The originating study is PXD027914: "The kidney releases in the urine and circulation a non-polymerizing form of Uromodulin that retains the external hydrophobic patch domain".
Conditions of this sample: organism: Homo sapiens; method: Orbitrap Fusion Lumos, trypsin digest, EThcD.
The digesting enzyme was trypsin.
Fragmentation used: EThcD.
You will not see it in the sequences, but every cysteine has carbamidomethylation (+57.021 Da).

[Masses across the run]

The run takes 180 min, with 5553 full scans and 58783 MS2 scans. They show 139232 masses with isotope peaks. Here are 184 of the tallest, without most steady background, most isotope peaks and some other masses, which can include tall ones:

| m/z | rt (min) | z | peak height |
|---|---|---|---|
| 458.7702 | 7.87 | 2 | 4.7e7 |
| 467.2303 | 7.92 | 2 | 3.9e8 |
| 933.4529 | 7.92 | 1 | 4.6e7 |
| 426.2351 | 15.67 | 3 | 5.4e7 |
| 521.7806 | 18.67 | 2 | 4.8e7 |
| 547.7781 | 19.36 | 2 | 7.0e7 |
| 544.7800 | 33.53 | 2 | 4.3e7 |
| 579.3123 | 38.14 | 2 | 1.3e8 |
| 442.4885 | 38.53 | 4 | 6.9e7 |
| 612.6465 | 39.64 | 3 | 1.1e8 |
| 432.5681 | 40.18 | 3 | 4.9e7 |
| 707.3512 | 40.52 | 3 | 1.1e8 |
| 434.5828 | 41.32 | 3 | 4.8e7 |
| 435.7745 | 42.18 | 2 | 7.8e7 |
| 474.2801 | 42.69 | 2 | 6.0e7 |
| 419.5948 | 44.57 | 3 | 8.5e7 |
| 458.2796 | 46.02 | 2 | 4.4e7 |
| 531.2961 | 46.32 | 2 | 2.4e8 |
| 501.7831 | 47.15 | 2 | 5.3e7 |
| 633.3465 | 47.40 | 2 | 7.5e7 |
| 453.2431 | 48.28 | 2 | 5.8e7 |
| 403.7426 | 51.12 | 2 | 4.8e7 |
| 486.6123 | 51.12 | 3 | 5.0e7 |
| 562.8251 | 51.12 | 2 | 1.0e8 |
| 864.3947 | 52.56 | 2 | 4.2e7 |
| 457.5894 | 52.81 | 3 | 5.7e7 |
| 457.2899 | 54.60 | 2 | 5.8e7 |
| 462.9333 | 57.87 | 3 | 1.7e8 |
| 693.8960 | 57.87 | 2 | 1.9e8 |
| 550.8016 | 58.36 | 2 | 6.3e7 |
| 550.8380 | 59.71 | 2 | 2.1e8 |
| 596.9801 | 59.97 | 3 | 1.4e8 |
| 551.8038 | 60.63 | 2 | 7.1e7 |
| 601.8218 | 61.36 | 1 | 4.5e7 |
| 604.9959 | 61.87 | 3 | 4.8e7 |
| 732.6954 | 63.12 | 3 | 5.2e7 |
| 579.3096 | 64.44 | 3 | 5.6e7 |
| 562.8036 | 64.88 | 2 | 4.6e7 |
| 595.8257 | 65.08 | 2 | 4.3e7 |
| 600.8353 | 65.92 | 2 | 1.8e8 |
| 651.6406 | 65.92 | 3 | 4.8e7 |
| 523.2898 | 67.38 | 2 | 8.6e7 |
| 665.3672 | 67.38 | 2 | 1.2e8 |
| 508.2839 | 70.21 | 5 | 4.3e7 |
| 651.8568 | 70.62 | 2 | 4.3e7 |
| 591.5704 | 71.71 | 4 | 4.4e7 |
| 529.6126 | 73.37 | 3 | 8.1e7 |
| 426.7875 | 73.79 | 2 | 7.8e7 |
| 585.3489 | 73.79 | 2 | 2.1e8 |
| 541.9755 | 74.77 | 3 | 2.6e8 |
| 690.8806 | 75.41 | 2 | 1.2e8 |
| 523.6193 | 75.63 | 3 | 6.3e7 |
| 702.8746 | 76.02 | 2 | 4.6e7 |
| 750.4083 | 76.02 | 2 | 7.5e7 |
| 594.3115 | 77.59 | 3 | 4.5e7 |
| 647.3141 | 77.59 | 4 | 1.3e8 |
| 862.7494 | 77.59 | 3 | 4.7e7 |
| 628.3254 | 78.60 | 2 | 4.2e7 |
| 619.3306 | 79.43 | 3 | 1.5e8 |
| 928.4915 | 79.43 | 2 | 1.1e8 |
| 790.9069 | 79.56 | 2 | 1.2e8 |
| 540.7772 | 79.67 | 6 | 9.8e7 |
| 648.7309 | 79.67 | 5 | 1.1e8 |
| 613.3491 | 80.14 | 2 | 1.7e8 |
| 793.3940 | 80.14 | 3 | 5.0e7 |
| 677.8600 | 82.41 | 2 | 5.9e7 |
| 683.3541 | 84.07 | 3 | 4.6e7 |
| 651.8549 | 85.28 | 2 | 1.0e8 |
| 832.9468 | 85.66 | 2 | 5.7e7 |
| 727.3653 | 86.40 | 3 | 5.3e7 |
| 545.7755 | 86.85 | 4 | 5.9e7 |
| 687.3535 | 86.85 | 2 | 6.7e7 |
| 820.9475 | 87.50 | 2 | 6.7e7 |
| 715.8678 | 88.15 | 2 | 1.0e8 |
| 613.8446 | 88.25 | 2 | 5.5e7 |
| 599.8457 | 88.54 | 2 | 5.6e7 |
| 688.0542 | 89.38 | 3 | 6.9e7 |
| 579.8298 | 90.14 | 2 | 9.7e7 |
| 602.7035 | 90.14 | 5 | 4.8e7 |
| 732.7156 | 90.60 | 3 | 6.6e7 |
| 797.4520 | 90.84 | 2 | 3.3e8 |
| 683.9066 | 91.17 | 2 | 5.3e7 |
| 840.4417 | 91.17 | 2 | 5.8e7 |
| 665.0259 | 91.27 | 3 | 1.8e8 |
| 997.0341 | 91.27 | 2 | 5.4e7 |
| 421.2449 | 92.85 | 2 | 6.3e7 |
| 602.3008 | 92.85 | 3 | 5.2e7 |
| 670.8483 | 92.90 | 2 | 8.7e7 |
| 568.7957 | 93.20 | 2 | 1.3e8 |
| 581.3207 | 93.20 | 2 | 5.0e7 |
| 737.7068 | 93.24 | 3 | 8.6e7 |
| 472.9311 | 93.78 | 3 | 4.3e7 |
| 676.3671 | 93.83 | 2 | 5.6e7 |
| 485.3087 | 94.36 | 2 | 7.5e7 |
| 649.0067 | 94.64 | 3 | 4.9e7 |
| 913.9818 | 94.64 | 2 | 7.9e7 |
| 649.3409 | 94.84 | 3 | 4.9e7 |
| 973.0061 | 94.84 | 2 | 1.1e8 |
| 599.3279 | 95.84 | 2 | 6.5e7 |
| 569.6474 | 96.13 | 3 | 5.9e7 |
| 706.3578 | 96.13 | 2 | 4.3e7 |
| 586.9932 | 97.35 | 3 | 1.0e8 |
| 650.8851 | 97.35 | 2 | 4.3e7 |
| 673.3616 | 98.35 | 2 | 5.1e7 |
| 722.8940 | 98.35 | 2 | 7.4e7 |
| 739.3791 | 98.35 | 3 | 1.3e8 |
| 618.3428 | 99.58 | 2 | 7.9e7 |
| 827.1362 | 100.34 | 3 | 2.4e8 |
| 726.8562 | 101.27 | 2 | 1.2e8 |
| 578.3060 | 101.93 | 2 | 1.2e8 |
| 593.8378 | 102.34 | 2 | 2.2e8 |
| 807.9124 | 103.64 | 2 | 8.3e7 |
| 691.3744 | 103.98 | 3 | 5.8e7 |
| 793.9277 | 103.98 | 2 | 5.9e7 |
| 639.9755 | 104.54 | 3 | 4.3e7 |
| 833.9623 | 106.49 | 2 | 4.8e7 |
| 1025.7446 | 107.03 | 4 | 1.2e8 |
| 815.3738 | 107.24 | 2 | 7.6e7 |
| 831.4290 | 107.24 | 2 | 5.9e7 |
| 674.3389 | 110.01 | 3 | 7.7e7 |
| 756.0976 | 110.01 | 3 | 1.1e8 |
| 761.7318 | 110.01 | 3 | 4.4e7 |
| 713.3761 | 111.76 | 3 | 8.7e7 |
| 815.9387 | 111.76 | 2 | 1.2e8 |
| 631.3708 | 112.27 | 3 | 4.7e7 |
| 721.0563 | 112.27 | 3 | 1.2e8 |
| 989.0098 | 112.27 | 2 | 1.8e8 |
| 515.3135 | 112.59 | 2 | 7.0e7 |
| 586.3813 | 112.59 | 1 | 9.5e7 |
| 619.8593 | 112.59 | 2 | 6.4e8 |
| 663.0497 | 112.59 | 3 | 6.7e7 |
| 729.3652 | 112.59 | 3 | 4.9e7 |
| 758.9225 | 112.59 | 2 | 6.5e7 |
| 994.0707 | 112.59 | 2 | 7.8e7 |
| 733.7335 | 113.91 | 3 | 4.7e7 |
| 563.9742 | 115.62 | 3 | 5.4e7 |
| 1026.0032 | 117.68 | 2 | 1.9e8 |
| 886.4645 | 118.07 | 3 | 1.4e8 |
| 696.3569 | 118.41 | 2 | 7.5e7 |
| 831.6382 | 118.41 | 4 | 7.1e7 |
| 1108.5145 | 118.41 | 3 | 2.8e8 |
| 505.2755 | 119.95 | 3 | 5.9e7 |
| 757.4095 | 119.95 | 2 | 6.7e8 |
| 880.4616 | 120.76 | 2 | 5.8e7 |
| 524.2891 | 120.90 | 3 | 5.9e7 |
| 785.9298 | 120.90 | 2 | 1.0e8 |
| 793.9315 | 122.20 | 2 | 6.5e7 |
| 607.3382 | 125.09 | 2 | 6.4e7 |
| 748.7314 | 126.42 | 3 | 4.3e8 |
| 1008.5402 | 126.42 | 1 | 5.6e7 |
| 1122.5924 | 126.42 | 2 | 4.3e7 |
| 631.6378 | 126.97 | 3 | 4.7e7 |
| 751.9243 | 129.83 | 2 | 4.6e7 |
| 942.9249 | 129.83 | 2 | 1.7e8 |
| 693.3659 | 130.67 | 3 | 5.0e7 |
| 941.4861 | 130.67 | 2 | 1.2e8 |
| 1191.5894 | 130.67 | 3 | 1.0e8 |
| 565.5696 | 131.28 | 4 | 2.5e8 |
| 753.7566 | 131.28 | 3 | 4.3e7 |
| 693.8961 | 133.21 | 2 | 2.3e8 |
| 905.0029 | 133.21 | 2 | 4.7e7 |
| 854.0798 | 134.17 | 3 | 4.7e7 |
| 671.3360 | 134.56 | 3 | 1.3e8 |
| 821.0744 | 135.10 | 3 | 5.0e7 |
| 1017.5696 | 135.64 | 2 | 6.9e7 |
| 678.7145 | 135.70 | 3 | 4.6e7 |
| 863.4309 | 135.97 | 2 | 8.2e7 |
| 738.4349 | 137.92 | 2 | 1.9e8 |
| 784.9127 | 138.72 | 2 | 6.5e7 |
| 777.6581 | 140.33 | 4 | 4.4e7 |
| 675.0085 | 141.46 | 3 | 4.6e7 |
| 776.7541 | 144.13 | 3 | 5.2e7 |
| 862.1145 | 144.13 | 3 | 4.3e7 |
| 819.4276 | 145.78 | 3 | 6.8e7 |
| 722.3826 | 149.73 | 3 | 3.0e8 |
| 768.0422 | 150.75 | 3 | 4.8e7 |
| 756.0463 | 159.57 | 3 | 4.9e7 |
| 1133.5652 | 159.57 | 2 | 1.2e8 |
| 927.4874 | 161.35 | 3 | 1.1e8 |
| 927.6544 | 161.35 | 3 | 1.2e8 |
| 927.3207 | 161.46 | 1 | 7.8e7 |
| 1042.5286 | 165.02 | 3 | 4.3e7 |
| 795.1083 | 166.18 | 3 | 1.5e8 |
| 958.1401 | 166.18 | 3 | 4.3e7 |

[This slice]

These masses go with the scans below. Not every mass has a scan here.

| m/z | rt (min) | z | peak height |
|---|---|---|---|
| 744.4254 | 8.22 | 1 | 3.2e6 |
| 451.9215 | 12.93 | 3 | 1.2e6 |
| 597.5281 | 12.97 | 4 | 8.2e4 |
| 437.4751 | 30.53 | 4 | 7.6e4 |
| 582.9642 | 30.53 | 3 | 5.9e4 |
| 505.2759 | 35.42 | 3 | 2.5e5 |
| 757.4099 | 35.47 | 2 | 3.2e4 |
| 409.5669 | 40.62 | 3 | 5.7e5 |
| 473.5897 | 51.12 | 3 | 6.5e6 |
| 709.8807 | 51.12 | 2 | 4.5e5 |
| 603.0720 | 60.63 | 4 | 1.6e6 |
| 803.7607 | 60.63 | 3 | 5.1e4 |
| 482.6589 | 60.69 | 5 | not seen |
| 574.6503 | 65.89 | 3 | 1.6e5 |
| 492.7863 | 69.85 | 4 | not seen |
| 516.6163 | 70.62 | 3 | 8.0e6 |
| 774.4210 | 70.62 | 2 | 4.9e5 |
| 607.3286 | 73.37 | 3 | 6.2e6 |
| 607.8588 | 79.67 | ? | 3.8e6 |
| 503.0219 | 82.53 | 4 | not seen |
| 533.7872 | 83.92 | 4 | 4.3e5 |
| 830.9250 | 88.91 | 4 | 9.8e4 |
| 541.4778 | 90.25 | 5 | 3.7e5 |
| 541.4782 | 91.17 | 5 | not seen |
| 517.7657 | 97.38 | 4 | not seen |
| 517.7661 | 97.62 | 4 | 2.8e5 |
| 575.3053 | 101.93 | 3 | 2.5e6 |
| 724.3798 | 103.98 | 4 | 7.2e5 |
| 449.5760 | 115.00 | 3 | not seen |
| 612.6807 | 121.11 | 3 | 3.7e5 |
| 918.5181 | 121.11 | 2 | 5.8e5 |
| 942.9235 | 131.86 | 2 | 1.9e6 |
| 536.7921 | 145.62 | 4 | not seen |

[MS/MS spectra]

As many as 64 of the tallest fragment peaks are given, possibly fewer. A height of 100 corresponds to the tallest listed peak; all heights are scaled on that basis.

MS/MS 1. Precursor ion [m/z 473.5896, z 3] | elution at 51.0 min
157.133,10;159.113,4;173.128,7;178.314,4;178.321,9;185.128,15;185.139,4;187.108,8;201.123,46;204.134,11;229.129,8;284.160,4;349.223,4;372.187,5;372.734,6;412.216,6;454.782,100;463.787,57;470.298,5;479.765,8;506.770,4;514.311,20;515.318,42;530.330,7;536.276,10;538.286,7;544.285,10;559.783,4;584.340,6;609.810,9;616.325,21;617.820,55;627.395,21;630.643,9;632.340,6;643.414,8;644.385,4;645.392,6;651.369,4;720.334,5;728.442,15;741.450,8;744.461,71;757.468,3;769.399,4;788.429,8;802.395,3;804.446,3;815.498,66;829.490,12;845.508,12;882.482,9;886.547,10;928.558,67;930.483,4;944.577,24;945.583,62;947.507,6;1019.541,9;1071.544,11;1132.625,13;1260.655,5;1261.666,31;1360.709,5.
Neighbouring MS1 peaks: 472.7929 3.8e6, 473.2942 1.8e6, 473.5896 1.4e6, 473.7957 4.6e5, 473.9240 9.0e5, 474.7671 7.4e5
Call: AIFEPGHLHIER
Posterior probability: 99%
Peak labels:
- y10++, 617.820
- c11, 1261.666
- b2, 185.128
- c10, 1132.625
- z9, 1071.544
- a2, 157.133
- z9++, 536.276
- y9++, 544.285
- c9, 1019.541
- c8, 882.482
- z10++, 609.810
- z6, 788.429
- y8++, 479.765
- z4, 538.286
- y10+++, 412.216
- c6, 632.340
- c11-H, 1260.655
- c7, 769.399
- c3, 349.223
- z5, 651.369
- y6, 804.446
Another precursor seems to contribute: VTTLNVLGK [z=2] - b2 201.123, y2 204.134, y5 530.330, y6 643.414, b7 741.450, y7 744.461, y8 845.508

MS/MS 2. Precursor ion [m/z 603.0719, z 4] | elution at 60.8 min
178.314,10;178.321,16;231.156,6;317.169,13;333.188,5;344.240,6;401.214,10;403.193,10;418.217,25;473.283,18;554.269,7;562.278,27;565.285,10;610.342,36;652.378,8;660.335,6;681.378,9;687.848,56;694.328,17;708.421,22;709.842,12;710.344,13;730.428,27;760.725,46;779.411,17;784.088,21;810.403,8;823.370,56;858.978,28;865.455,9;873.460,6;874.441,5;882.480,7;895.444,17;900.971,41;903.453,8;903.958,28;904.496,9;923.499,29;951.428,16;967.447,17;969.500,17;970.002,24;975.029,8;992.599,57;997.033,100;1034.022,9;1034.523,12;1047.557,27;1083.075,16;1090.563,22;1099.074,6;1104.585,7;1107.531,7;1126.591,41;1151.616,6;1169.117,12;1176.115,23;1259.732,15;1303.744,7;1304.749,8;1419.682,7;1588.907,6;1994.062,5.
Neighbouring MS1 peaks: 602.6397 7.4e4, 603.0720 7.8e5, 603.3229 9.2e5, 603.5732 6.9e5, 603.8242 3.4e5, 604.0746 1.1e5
Call: GRLEHAVVLDPVRQEEFTASR
Posterior probability: 99%
Peak labels:
- c17++, 997.033
- c9, 992.599
- z7, 823.370
- z16++, 900.971
- c20++, 1126.591
- c5, 610.342
- c16++, 923.499
- c15++, 858.978
- c18++, 1047.557
- c13++, 730.428
- y9++, 562.278
- z4, 418.217
- z17++ 13C, 970.002
- z19++, 1090.563
- c4, 473.283
- z20+++, 779.411
- z17++, 969.500
- z6, 694.328
- y8, 967.447
- c19++, 1083.075
- z8, 951.428
- z3, 317.169
- y6, 710.344
- z18++ 13C, 1034.523
- z12++, 709.842
- z5, 565.285
- z18++, 1034.022
- c6, 681.378
- z15++, 865.455
- c12++, 652.378
- c12 13C, 1304.749
- z9++, 554.269
- z12+H, 1419.682
- c12, 1303.744
- z9, 1107.531
- c3, 344.240
- y15++, 873.460
- c2, 231.156
- y11++, 660.335
- y3, 333.188

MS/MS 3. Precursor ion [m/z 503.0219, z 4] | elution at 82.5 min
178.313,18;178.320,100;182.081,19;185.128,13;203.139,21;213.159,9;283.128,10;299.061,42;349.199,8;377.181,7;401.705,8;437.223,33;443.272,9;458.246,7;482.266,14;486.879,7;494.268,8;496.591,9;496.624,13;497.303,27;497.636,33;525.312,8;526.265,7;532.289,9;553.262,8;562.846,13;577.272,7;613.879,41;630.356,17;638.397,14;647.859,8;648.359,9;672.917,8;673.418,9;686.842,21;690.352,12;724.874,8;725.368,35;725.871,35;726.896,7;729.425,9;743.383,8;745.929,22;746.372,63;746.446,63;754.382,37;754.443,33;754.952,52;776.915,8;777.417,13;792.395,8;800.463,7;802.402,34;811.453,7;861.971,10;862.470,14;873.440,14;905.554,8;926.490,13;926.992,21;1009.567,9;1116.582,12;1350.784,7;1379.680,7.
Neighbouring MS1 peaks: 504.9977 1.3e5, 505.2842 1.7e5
Call: KELHILPGFFHDTLGER
Posterior probability: 80%
Competing matches: KELHLLPGFFHDTLGER [10%]
The I/L forms fit the peaks equally well.
Peak labels (best match):
- c16++ 13C, 926.992
- z12++, 686.842
- c5, 638.397
- c15++ 13C, 862.470
- c16++, 926.490
- c13++ 13C, 777.417
- c15++, 861.971
- z13++, 743.383
- c4, 525.312
- c13++, 776.915
- c8, 905.554
- z9++, 553.262
- z4, 458.246

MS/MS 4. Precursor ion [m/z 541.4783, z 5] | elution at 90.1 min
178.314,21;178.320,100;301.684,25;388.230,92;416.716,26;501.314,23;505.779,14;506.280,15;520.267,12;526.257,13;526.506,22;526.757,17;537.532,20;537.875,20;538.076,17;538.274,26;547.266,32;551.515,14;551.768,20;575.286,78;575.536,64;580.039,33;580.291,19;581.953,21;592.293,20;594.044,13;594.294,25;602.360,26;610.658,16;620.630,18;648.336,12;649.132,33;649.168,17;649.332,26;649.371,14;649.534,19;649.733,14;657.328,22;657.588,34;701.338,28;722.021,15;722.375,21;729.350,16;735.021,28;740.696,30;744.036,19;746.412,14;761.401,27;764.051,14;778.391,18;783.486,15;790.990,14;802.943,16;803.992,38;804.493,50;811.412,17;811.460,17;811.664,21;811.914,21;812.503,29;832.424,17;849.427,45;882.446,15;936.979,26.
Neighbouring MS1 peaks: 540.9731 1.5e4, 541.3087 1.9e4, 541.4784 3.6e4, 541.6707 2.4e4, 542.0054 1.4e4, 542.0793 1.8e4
Call: MRIGHGYDVHRFAEGDFITLGGVR
Posterior probability: 90%
Peak labels:
- y4, 388.230
- c23+++, 849.427
- c19+++, 740.696
- b18+++, 701.338
- b19+++, 735.021
- z14++, 761.401
- c7++, 416.716
- parent-NH3^5 13C, 538.274
- y6, 602.360
- z17++, 936.979
- y6++, 301.684
- y5, 501.314
- c15+++, 581.953
- c10++, 592.293
- parent-H2O^5, 537.875
- z20+++, 744.036
- c20+++, 778.391
- parent-NH3^5, 538.076
- c7, 832.424

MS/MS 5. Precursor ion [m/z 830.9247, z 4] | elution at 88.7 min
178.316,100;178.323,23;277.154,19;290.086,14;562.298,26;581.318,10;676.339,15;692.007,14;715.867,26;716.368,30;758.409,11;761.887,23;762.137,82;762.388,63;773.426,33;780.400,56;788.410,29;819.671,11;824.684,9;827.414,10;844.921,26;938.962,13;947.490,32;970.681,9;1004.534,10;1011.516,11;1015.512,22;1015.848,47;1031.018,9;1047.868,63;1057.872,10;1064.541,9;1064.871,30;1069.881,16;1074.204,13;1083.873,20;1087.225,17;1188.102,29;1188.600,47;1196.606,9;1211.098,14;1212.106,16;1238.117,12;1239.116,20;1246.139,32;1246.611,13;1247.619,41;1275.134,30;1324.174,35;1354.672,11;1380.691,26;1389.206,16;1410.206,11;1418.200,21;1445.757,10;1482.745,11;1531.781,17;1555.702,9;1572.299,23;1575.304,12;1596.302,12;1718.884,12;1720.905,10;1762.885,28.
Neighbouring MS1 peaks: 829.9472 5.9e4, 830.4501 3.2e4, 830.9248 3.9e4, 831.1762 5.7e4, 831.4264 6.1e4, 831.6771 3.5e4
Call: YLPNGNAVTNLSLATSEQWTDKQTGQKVEK
Posterior probability: 99%
Peak labels:
- y28++++ 13C, 762.137
- z29+++, 1047.868
- y28++++ 13C2, 762.388
- z13++, 780.400
- z21++ 13C, 1188.600
- b28+++, 1015.848
- z7, 773.426
- c9, 947.490
- c23++, 1275.134
- z12++, 716.368
- c29+++ 13C, 1064.871
- z21++, 1188.102
- y13++, 788.410
- c17, 1762.885
- y12-NH3++, 715.867
- z14++, 844.921
- c5, 562.298
- z25++, 1380.691
- y28++++, 761.887
- y28+++, 1015.512
- c26++, 1418.200
- b2, 277.154
- c28++, 1531.781
- c6, 676.339
- c22++, 1211.098
- z16++, 938.962
- c29++, 1596.302
- y22-NH3++, 1238.117
- c14, 1445.757
- z18++, 1031.018
- c29+++, 1064.541

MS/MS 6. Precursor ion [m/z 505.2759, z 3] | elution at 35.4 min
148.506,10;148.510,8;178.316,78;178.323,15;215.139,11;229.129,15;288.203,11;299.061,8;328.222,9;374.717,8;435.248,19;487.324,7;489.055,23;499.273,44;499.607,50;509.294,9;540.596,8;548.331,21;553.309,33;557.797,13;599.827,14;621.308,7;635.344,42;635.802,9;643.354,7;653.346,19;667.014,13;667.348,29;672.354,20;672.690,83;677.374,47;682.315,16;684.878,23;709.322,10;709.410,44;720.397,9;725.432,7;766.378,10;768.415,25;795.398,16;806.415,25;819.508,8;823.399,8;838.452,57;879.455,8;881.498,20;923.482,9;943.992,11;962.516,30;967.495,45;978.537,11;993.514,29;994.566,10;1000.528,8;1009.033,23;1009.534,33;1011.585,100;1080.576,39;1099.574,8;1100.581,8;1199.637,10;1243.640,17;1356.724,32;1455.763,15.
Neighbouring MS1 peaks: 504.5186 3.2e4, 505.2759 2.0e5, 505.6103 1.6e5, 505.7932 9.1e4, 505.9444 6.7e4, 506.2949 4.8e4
Call: EVAVHREEIYLR
Posterior probability: 99%
Peak labels:
- c7, 838.452
- parent-H2O+++ 13C, 499.607
- z5, 677.374
- c8, 967.495
- parent-H2O+++, 499.273
- c6, 709.410
- z10++, 635.344
- c9, 1080.576
- c5, 553.309
- c11, 1356.724
- z7, 962.516
- z6, 806.415
- z11++, 684.878
- z4, 548.331
- z3, 435.248
- c10, 1243.640
- z9++, 599.827
- y7, 978.537
- y2, 288.203
- z8+H, 1100.581
- z8, 1099.574
- y10++, 643.354

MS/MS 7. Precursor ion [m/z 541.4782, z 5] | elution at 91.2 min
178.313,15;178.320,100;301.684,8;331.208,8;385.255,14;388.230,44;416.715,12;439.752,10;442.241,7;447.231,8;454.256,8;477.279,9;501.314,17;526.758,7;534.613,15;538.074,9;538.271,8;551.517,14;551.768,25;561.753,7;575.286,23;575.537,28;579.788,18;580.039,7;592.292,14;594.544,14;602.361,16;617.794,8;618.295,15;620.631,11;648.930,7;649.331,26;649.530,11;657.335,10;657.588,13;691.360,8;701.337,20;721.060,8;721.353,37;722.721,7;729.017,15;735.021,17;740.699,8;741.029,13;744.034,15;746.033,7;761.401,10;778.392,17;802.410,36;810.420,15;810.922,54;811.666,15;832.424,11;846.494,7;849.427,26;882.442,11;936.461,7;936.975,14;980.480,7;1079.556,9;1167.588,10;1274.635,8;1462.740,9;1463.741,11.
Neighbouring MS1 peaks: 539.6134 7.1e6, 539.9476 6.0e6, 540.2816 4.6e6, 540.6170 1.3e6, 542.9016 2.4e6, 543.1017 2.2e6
The same precursor as scan 4. The peaks in common include that scan's c23+++, y4, y5, y6, y6++, z14++, z17++ and z20+++.
Call: MRIGHGYDVHRFAEGDFITLGGVR
Posterior probability: 90%
Peak labels:
- y4, 388.230
- c23+++, 849.427
- b18+++, 701.337
- y5, 501.314
- b19+++, 735.021
- c20+++, 778.392
- y6, 602.361
- z20+++, 744.034
- z17++, 936.975
- c10++, 592.292
- c19+++ 13C, 741.029
- c7++, 416.715
- c7, 832.424
- z14++, 761.401
- parent-NH3^5, 538.074
- y6++, 301.684
- parent-NH3^5 13C, 538.271
- c11+++, 447.231
- c19+++, 740.699
- y3, 331.208
- y13++, 691.360
- z8, 846.494

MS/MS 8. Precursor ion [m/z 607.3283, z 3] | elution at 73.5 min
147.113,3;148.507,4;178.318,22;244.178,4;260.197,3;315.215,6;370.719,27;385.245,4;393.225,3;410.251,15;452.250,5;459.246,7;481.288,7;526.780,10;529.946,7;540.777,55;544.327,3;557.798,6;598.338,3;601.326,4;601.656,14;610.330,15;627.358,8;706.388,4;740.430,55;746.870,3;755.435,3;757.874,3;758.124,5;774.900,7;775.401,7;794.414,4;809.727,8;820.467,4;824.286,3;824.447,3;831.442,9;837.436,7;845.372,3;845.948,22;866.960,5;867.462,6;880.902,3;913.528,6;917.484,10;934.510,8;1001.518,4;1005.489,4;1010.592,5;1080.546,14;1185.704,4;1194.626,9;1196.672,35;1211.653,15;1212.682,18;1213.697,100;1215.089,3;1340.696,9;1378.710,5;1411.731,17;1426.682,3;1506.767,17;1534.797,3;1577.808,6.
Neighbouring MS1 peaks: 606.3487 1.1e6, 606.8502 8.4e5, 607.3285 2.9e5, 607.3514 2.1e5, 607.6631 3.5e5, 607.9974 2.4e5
Call: AALHAELPNYPSPQALK
Posterior probability: 99%
Peak labels:
- y7, 740.430
- b10++, 540.777
- y7++, 370.719
- c16++, 845.948
- z13, 1411.731
- c14, 1506.767
- c4, 410.251
- z11, 1211.653
- c6, 610.330
- b10, 1080.546
- parent-NH3+++, 601.656
- b9, 917.484
- c11, 1194.626
- z15++, 831.442
- z12, 1340.696
- c9, 934.510
- z6, 627.358
- c5, 481.288
- z14++ 13C, 775.401
- z14++, 774.900
- b16++, 837.436
- b9++, 459.246
- z3, 315.215
- z16++ 13C, 867.462
- y10++, 557.798
- c15, 1577.808
- y8++, 452.250
- c13, 1378.710
- z16++, 866.960
- b7, 706.388
- parent-H2O+++, 601.326
- z2, 244.178
- c8, 820.467
- z9, 1001.518
- y2, 260.197
- y1, 147.113
- b4, 393.225

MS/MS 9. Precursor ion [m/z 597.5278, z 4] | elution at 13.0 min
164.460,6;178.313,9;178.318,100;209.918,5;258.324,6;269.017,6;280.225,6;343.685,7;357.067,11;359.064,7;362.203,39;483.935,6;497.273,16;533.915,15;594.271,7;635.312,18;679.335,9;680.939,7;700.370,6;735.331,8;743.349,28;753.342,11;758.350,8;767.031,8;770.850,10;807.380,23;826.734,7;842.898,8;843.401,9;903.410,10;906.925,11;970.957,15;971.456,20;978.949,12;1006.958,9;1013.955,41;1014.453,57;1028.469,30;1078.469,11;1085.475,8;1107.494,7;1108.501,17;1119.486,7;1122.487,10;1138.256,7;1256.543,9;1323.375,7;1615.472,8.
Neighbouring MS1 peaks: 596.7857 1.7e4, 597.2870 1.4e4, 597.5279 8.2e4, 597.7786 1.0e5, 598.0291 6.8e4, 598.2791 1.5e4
Call: KSEDKAQDAAAHSEQAQQDMAK
Posterior probability: 99%
Peak labels:
- z19++ 13C, 1014.453
- z19++, 1013.955
- c3, 362.203
- c19++, 1028.469
- c15++, 807.380
- c18++ 13C, 971.456
- c12++, 635.312
- c18++, 970.957
- c21+++, 753.342
- z20++, 1078.469
- c17++, 906.925
- z8, 903.410
- z11, 1256.543
- c16++ 13C, 843.401
- b20++, 1085.475
- z14++, 735.331
- c16++, 842.898
- z10, 1119.486

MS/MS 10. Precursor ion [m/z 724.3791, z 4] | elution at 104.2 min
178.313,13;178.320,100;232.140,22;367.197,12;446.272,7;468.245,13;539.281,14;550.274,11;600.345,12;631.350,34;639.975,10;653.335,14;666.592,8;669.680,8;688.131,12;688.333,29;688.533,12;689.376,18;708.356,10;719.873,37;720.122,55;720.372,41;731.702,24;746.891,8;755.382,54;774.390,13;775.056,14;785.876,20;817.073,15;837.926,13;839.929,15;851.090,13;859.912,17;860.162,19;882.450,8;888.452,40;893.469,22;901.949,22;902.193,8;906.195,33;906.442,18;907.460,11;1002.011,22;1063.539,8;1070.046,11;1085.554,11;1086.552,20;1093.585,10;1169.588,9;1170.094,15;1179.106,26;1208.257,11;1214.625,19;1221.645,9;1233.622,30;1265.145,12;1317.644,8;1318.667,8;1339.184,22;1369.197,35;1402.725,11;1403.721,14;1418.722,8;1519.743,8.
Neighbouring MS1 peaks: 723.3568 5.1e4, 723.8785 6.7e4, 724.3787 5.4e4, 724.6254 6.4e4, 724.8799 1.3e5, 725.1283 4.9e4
Call: TTFTAKPETVQRDWFVVDAAGQTLGR
Posterior probability: 99%
Peak labels:
- parent-NH3++++, 720.122
- b20+++, 755.382
- parent-NH3++++ 13C, 720.372
- y9, 888.452
- parent-H2O++++, 719.873
- c25++, 1369.197
- y6, 631.350
- c22++, 1233.622
- z21++, 1179.106
- b19+++, 731.702
- z18++, 1002.011
- z16++, 901.949
- c8, 893.469
- y2, 232.140
- z22++, 1214.625
- c12++, 689.376
- b22+++, 817.073
- c14++, 839.929
- c21++ 13C, 1170.094
- c5, 539.281
- z13, 1403.721
- b21+++, 774.390
- z15++, 837.926
- c4, 468.245
- z23++, 1265.145
- c3, 367.197
- c18++, 1070.046
- b25+++, 907.460
- c10, 1093.585
- c11, 1221.645
- c21++, 1169.588
- b17+++, 669.680
- c13++, 746.891
- z14+H, 1519.743
- y4, 446.272

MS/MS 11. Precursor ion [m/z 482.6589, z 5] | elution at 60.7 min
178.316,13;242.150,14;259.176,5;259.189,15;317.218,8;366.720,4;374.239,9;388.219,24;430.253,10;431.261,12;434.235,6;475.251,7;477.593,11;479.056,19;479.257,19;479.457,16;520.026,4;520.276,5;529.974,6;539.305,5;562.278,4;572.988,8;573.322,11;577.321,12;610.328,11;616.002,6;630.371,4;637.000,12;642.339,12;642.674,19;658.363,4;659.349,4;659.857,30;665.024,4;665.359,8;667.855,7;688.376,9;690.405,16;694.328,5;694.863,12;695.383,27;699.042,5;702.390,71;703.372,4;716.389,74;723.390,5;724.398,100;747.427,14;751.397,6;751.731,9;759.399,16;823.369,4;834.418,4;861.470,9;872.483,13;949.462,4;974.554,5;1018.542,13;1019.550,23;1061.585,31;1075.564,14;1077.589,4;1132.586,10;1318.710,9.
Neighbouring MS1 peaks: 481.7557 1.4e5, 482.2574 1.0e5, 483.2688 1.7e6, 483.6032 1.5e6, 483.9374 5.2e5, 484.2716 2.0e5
Same neutral mass as scan 2, at another charge and at about the same time. Recurring here: that scan's y9++, z6 and z7.
Call: GRLEHAVVLDPVRQEEFTASR
Posterior probability: 90%
Peak labels:
- parent-NH3^5, 479.257
- parent-H2O^5, 479.056
- parent-NH3^5 13C, 479.457
- b16+++, 610.328
- c15+++ 13C, 573.322
- c20+++ 13C, 751.731
- c17+++ 13C, 665.359
- c15+++, 572.988
- c16+++, 616.002
- y4, 434.235
- c14+++, 529.974
- c20+++, 751.397
- z6, 694.328
- b17+++, 659.349
- c17+++, 665.024
- z7, 823.369
- y9++, 562.278

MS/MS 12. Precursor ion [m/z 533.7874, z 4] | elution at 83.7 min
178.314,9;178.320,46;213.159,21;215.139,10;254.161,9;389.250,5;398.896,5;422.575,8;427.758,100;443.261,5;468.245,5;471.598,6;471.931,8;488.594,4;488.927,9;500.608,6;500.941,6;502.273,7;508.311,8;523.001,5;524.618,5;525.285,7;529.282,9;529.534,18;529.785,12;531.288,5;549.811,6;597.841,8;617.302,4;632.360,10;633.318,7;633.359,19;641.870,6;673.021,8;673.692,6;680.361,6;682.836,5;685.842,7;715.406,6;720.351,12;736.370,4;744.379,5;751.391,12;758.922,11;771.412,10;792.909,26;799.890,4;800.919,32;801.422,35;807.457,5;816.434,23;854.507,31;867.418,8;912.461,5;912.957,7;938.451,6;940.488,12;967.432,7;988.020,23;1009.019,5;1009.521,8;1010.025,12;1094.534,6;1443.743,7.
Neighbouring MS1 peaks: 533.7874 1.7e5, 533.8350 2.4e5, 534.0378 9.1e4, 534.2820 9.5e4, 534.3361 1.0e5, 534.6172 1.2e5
Call: VHHLQQPQLLAFSDELTR
Posterior probability: 99%
Peak labels:
- c14++, 816.434
- c17++, 988.020
- b11++, 633.359
- parent-NH3++++, 529.534
- parent-NH3++++ 13C, 529.785
- z13++, 751.391
- z17++ 13C2, 1010.025
- y6, 720.351
- z16++, 940.488
- c13++, 758.922
- c5, 632.360
- c2, 254.161
- parent-H2O++++, 529.282
- y7, 867.418
- b10++, 597.841
- b11+++, 422.575
- b12+++ 13C, 471.931
- z17+++, 673.021
- z17++ 13C, 1009.521
- y5, 633.318
- z4, 502.273
- c9++, 549.811
- b13+++ 13C, 500.941
- c12++, 715.406
- b13+++, 500.608
- c11++, 641.870
- y8, 938.451
- b12+++, 471.598
- b10+++, 398.896
- y3, 389.250
- z17++, 1009.019
- z5, 617.302

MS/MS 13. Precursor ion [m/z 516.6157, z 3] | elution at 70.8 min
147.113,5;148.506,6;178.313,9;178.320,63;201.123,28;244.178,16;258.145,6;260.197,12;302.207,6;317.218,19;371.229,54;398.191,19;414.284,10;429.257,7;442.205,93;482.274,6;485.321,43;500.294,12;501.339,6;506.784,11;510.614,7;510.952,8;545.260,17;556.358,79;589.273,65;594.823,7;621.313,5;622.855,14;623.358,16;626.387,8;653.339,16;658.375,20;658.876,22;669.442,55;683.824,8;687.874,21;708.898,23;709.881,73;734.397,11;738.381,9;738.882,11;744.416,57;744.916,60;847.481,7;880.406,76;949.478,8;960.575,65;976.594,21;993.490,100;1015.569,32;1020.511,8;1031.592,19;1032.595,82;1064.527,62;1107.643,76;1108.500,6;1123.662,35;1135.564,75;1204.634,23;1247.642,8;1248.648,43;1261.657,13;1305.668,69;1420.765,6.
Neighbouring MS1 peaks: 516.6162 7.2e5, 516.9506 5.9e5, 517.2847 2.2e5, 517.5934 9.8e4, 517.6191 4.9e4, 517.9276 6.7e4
Call: DTAHFGPHLAALGLK
Posterior probability: 99%
Peak labels:
- c9, 993.490
- c4, 442.205
- z6, 556.358
- z11, 1107.643
- c8, 880.406
- c11, 1135.564
- c14++, 709.881
- c13, 1305.668
- z10, 960.575
- c5, 589.273
- c10, 1064.527
- z7, 669.442
- z5, 485.321
- c12, 1248.648
- y11, 1123.662
- z14++, 708.898
- z13++ 13C, 658.876
- y10, 976.594
- z13++, 658.375
- y3, 317.218
- z12++ 13C, 623.358
- c13++, 653.339
- z2, 244.178
- z12++, 622.855
- y2, 260.197
- z4, 414.284
- c12-H, 1247.642
- parent-H2O+++ 13C, 510.952
- parent-H2O+++, 510.614
- z3+H, 302.207
- y5, 501.339
- y1, 147.113

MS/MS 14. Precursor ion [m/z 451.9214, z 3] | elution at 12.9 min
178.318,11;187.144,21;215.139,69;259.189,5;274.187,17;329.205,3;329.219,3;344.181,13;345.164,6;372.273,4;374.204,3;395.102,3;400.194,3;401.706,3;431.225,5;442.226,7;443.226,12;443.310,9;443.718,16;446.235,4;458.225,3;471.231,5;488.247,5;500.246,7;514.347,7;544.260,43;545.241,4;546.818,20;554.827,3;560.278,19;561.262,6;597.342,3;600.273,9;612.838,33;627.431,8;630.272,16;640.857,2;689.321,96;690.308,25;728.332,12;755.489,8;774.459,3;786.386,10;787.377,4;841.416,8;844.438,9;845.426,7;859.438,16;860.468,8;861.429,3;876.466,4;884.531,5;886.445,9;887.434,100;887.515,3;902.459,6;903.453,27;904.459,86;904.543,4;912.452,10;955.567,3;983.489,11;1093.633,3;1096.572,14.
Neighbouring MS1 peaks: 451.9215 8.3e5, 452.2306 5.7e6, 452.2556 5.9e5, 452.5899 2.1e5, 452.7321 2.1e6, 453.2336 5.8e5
Call: GSTHAEQLAALKK
Posterior probability: 99%
Peak labels:
- c12++, 612.838
- z10++, 546.818
- c11, 1096.572
- c7, 728.332
- c10, 983.489
- c9, 912.452
- z4, 443.310
- c6, 600.273
- c8, 841.416
- z7, 755.489
- z6, 627.431
- int. AEQL, 442.226
- z5, 514.347
- z2, 259.189
- z8, 884.531
- c5, 471.231
- z3, 372.273
- z9, 955.567
- z11++, 597.342
- c4, 400.194
- z10+H, 1093.633
- y10++, 554.827
- z12++, 640.857
Another precursor seems to contribute: TLENGDVR [z=2] - b2 215.139, y2 274.187, b3 344.181, y4 446.235, b4 458.225, y5 560.278, b6 630.272, y6 689.321

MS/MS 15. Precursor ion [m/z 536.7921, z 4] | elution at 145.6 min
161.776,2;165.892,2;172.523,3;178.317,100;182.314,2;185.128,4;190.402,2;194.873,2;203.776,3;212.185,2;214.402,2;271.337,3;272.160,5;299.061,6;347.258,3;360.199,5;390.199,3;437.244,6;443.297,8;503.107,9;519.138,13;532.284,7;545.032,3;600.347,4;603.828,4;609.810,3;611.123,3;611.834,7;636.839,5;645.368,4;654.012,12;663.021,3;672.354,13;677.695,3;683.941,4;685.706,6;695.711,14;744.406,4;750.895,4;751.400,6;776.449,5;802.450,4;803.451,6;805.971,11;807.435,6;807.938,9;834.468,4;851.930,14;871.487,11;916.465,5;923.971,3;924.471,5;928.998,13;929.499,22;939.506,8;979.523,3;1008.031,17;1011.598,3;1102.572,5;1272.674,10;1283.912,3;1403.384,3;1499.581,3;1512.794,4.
Call: LALQMIDHYLGDILKDTGK
Posterior probability: 99%
Peak labels:
- y9-NH3, 929.499
- c18++, 1008.031
- z15++, 851.930
- c16++, 928.998
- z12++, 672.354
- y17+++, 654.012
- c15++, 871.487
- c11, 1272.674
- c14++ 13C, 807.938
- c8, 939.506
- c4, 443.297
- z5, 532.284
- y11++, 611.834
- c13++ 13C, 751.400
- z8++, 437.244
- c14++, 807.435
- c11++, 636.839
- c9, 1102.572
- y16++ 13C, 924.471
- b2, 185.128
- c13++, 750.895
- z11++, 603.828
- z6, 645.368
- c7, 802.450
- y18+++, 677.695
- c17++, 979.523
- y16++, 923.971

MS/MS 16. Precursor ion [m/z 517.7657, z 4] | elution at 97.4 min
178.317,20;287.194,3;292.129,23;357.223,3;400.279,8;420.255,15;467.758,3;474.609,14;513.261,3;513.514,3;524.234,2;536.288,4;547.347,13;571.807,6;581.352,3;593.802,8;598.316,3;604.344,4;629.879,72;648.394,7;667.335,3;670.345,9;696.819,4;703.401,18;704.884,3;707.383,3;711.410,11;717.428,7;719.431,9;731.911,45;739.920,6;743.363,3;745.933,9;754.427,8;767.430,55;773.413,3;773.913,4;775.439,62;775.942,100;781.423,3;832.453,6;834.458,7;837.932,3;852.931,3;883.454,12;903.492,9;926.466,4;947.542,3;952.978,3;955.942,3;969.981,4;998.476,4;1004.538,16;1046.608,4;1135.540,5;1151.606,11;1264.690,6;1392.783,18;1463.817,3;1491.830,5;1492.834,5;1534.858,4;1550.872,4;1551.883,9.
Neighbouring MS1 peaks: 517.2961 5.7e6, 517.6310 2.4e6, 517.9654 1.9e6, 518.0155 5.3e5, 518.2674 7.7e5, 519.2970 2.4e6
Call: FETEIVFDHINKVDFSK
Posterior probability: 90%
Peak labels:
- c7, 883.454
- z10++, 593.802
- c9, 1135.540
- z13++ 13C, 773.913
- z9++, 536.288
- c16++, 969.981
- c15++, 926.466
- c8, 998.476
- z13++, 773.413
- c14++, 852.931
- z16++, 952.978
- z8++, 467.758
- parent-H2O++++ 13C, 513.514
- z11++, 667.335
- z6, 707.383
- parent-H2O++++, 513.261
- y13++, 781.423
- z14++, 837.932
- c4, 524.234

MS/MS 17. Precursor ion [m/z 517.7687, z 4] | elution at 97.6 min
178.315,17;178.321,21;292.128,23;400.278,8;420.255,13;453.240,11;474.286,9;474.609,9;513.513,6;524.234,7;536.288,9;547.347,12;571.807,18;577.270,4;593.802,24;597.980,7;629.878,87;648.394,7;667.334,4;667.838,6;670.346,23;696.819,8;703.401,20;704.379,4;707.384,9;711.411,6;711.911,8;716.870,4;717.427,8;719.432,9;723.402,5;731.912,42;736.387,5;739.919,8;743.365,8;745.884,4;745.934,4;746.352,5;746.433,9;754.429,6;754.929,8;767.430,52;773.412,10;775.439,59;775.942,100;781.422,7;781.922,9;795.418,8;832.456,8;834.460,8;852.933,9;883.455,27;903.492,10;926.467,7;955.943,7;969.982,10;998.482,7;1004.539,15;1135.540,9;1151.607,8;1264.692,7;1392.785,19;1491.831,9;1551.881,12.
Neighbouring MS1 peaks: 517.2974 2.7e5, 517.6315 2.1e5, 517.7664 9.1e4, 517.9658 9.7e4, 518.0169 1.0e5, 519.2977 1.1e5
Same precursor as scan 16 and at about the same time. Recurring here: scan 16's c15++, c16++, y13++, z6, z9++, z10++, z11++ and z13++.
Call: FETEIVFDHINKVDFSK
Posterior probability: 90%
Peak labels:
- c7, 883.455
- z10++, 593.802
- z13++, 773.412
- c16++, 969.982
- z6, 707.384
- y13++ 13C, 781.922
- c14++, 852.933
- c9, 1135.540
- z9++, 536.288
- c13++, 795.418
- c8, 998.482
- y13++, 781.422
- y15+++, 597.980
- c15++, 926.467
- c4, 524.234
- z11++ 13C, 667.838
- parent-NH3++++, 513.513
- c6, 736.387
- y6, 723.402
- z11++, 667.334
- c12++, 745.884
- z12++, 716.870

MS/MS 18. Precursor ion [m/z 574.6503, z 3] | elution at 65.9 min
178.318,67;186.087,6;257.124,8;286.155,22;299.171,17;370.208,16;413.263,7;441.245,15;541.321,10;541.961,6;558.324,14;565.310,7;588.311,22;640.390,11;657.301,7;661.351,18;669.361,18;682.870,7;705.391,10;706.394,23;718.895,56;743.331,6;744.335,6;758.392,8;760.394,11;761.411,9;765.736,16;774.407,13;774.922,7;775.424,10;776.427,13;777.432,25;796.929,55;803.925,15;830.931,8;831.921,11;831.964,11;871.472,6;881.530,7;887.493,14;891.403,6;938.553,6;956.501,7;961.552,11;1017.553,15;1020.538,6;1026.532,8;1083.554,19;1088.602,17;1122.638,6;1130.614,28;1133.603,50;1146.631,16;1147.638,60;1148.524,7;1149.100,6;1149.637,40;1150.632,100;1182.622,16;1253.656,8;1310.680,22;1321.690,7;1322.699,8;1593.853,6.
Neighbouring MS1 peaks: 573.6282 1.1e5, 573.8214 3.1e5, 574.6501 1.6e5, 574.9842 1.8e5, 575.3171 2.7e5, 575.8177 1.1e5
Call: VWVDGGAGGLPGVAGKPGK
Posterior probability: 99%
Peak labels:
- y17++, 718.895
- c18++, 796.929
- z14, 1149.637
- b2, 286.155
- c15, 1310.680
- c12, 1083.554
- y16++, 669.361
- z16++, 661.351
- c13, 1182.622
- z18++, 803.925
- z7, 640.390
- z6, 541.321
- z16+H, 1322.699
- c11, 1026.532
- c14, 1253.656
- z4, 413.263
- z16, 1321.690
Another precursor seems to contribute: NALAAFPINSK [z=2] - b2 186.087, b3 299.171, b4 370.208, b5 441.245, y5 558.324, b6 588.311, y6 705.391, y7 776.427

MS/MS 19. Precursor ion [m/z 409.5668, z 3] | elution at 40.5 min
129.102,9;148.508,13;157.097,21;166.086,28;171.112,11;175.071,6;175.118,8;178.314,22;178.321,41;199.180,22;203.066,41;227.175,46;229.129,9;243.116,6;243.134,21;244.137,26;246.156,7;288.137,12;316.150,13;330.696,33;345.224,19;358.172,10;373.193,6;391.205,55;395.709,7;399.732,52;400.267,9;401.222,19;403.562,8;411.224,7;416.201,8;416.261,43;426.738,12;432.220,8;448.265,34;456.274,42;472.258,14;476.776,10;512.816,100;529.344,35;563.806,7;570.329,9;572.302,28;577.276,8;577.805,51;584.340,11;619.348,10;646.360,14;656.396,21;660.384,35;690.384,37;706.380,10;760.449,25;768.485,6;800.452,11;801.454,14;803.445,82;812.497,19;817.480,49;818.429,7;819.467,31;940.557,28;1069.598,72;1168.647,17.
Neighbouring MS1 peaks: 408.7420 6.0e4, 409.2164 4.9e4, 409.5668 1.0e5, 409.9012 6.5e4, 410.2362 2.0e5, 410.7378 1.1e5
Call: SDLLPIRQER
Posterior probability: 99%
Peak labels:
- y8++, 512.816
- c9, 1069.598
- y6++, 399.732
- y7++, 456.274
- b2, 203.066
- z7++, 448.265
- c8, 940.557
- z4, 572.302
- c6, 656.396
- c7, 812.497
- b3, 316.150
- y9++, 570.329
- parent-H2O+++, 403.562
- y3, 432.220
- y1, 175.118
- z3, 416.201
- b4-H2O, 411.224
- a2, 175.071

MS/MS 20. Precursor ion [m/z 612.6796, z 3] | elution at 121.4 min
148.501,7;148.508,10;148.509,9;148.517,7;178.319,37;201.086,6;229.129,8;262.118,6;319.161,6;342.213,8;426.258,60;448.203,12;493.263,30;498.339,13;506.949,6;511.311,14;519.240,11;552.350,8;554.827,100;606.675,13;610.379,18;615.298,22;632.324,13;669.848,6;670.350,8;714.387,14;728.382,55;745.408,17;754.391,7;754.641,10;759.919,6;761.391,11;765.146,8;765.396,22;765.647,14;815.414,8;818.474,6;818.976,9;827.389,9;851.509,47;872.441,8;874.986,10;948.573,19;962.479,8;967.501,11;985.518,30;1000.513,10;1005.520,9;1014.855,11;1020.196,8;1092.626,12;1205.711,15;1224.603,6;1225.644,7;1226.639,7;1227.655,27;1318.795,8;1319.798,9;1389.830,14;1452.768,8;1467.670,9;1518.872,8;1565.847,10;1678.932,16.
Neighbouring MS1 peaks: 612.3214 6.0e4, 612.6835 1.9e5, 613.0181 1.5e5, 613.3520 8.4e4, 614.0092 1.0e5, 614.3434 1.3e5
Call: AETEALLSGLPQQPLLR
Posterior probability: 99%
Peak labels:
- y10++, 554.827
- y7++, 426.258
- b7, 728.382
- y7, 851.509
- b10, 985.518
- c12, 1227.655
- b6, 615.298
- z8, 948.573
- z5, 610.379
- c7, 745.408
- c16, 1678.932
- z11, 1205.711
- y9++, 511.311
- z13, 1389.830
- y4, 498.339
- parent-H2O+++, 606.675
- c6, 632.324
- c4, 448.203
- z10, 1092.626
- c5, 519.240
- b10-H2O, 967.501
- z16++, 874.986
- c15, 1565.847
- y15++ 13C, 818.976
- z12+H, 1319.798
- b8, 815.414
- b9, 872.441
- c14, 1452.768
- z14, 1518.872
- z12, 1318.795
- y15++, 818.474
- c3, 319.161
- b2, 201.086

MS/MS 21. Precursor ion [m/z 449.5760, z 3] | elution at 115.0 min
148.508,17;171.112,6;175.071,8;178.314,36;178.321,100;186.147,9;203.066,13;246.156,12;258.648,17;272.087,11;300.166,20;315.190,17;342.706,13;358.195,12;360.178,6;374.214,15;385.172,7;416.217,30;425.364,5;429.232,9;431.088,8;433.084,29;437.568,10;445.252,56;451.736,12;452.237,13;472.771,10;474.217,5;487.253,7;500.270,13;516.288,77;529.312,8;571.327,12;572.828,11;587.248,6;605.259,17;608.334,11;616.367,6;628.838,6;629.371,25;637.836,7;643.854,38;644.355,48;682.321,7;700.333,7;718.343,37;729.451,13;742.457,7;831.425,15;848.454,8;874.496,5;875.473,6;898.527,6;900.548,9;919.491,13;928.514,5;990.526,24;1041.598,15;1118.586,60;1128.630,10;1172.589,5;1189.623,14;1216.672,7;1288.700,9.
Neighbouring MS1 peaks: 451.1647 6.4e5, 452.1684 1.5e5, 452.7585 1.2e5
Call: DSSLAMLLAAQAR
Posterior probability: 99%
Peak labels:
- y5, 516.288
- c11, 1118.586
- y4, 445.252
- b7, 718.343
- y6, 629.371
- c10, 990.526
- y5++, 258.648
- y6++, 315.190
- b6, 605.259
- b8, 831.425
- z10, 1041.598
- y3, 374.214
- c12, 1189.623
- b2, 203.066
- z5, 500.270
- c9, 919.491
- y2, 246.156
- z3, 358.195
- b3-H2O, 272.087
- z12++, 608.334
- y11++, 572.828
- y9++, 472.771
- z11, 1128.630
- z4, 429.232
- a2, 175.071
- c8, 848.454
- y10++, 529.312
- b7-H2O, 700.333
- y7, 742.457
- z12+H, 1216.672
- b4-H2O, 385.172
- b6-H2O, 587.248
- z9, 928.514
- b12, 1172.589
- b5, 474.217

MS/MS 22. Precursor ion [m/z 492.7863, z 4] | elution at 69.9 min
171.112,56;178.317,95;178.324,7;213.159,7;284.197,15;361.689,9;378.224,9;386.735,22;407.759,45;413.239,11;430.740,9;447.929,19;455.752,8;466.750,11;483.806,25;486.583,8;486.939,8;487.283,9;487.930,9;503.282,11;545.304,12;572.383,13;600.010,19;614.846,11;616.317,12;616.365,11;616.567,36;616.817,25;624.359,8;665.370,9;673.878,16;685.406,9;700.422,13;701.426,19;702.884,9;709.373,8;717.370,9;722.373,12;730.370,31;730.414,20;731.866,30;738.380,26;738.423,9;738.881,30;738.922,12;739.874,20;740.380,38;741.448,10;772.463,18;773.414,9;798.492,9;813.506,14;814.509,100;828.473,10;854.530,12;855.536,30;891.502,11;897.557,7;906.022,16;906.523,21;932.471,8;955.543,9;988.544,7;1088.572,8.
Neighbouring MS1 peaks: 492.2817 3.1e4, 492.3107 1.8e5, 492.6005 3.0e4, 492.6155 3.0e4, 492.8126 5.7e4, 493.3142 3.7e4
Call: VAEPLITLAKTDSLANRR
Posterior probability: 90%
Peak labels:
- b2, 171.112
- c17++ 13C, 906.523
- y16+++, 600.010
- c17++, 906.022
- c8, 854.530
- y8++, 466.750
- z11++, 614.846
- z16++, 891.502
- c7, 741.448
- z12++, 665.370
Another precursor seems to contribute: AVLETPLLK [z=2] - b3 284.197, b4 413.239, y6 700.422, y7 813.506

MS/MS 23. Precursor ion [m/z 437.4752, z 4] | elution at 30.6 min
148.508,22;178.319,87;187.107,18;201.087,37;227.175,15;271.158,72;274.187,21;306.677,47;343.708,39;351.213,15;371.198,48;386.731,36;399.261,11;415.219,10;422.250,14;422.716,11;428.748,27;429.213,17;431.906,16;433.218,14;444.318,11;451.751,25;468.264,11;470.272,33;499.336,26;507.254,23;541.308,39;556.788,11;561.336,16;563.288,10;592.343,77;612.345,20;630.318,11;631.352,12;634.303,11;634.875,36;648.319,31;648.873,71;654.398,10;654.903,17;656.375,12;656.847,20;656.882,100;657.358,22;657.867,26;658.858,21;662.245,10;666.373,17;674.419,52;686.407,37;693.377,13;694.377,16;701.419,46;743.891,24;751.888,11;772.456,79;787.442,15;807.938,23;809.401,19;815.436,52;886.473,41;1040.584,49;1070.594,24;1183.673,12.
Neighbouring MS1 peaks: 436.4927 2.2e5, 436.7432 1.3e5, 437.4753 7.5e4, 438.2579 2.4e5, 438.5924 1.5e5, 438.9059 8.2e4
Call: NIVHGINHAEITADDK
Posterior probability: 90%
Peak labels:
- c8++, 451.751
- y14+++, 507.254
- c12++, 658.858
- c15++, 809.401
- c13++, 694.377
- parent-NH3++++, 433.218
- z12++, 634.303
- c14++, 751.888
Another precursor seems to contribute: KAGNVAAEGAIAIK [z=3] - y4 444.318, b5 470.272, b6 541.308, b7 612.345, y7 701.419, y8 772.456

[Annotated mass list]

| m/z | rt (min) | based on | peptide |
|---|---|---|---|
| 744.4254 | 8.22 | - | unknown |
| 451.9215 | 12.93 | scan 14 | GSTHAEQLAALKK |
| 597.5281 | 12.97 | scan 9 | KSEDKAQDAAAHSEQAQQDMAK |
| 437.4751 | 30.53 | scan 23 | NIVHGINHAEITADDK |
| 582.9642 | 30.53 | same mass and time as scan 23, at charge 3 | NIVHGINHAEITADDK |
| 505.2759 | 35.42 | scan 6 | EVAVHREEIYLR |
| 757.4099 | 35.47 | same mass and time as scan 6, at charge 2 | EVAVHREEIYLR |
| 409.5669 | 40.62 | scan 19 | SDLLPIRQER |
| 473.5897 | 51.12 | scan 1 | AIFEPGHLHIER |
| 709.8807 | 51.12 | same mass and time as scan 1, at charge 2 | AIFEPGHLHIER |
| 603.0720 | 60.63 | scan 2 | GRLEHAVVLDPVRQEEFTASR |
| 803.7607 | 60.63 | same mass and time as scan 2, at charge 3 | GRLEHAVVLDPVRQEEFTASR |
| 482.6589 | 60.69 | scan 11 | GRLEHAVVLDPVRQEEFTASR |
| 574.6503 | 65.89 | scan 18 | VWVDGGAGGLPGVAGKPGK |
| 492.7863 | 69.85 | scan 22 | VAEPLITLAKTDSLANRR |
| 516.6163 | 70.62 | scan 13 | DTAHFGPHLAALGLK |
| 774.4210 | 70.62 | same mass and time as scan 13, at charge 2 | DTAHFGPHLAALGLK |
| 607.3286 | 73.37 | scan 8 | AALHAELPNYPSPQALK |
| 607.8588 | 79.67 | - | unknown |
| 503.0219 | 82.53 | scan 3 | KELHILPGFFHDTLGER (I or L uncertain) |
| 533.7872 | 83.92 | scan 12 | VHHLQQPQLLAFSDELTR |
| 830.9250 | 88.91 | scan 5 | YLPNGNAVTNLSLATSEQWTDKQTGQKVEK |
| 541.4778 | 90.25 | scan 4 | MRIGHGYDVHRFAEGDFITLGGVR |
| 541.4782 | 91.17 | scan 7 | MRIGHGYDVHRFAEGDFITLGGVR |
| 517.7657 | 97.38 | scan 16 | FETEIVFDHINKVDFSK |
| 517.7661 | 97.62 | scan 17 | FETEIVFDHINKVDFSK |
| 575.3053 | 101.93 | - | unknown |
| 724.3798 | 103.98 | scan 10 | TTFTAKPETVQRDWFVVDAAGQTLGR |
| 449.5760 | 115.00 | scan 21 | DSSLAMLLAAQAR |
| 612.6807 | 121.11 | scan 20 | AETEALLSGLPQQPLLR |
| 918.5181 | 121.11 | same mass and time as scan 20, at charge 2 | AETEALLSGLPQQPLLR |
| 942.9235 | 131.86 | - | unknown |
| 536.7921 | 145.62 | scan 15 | LALQMIDHYLGDILKDTGK |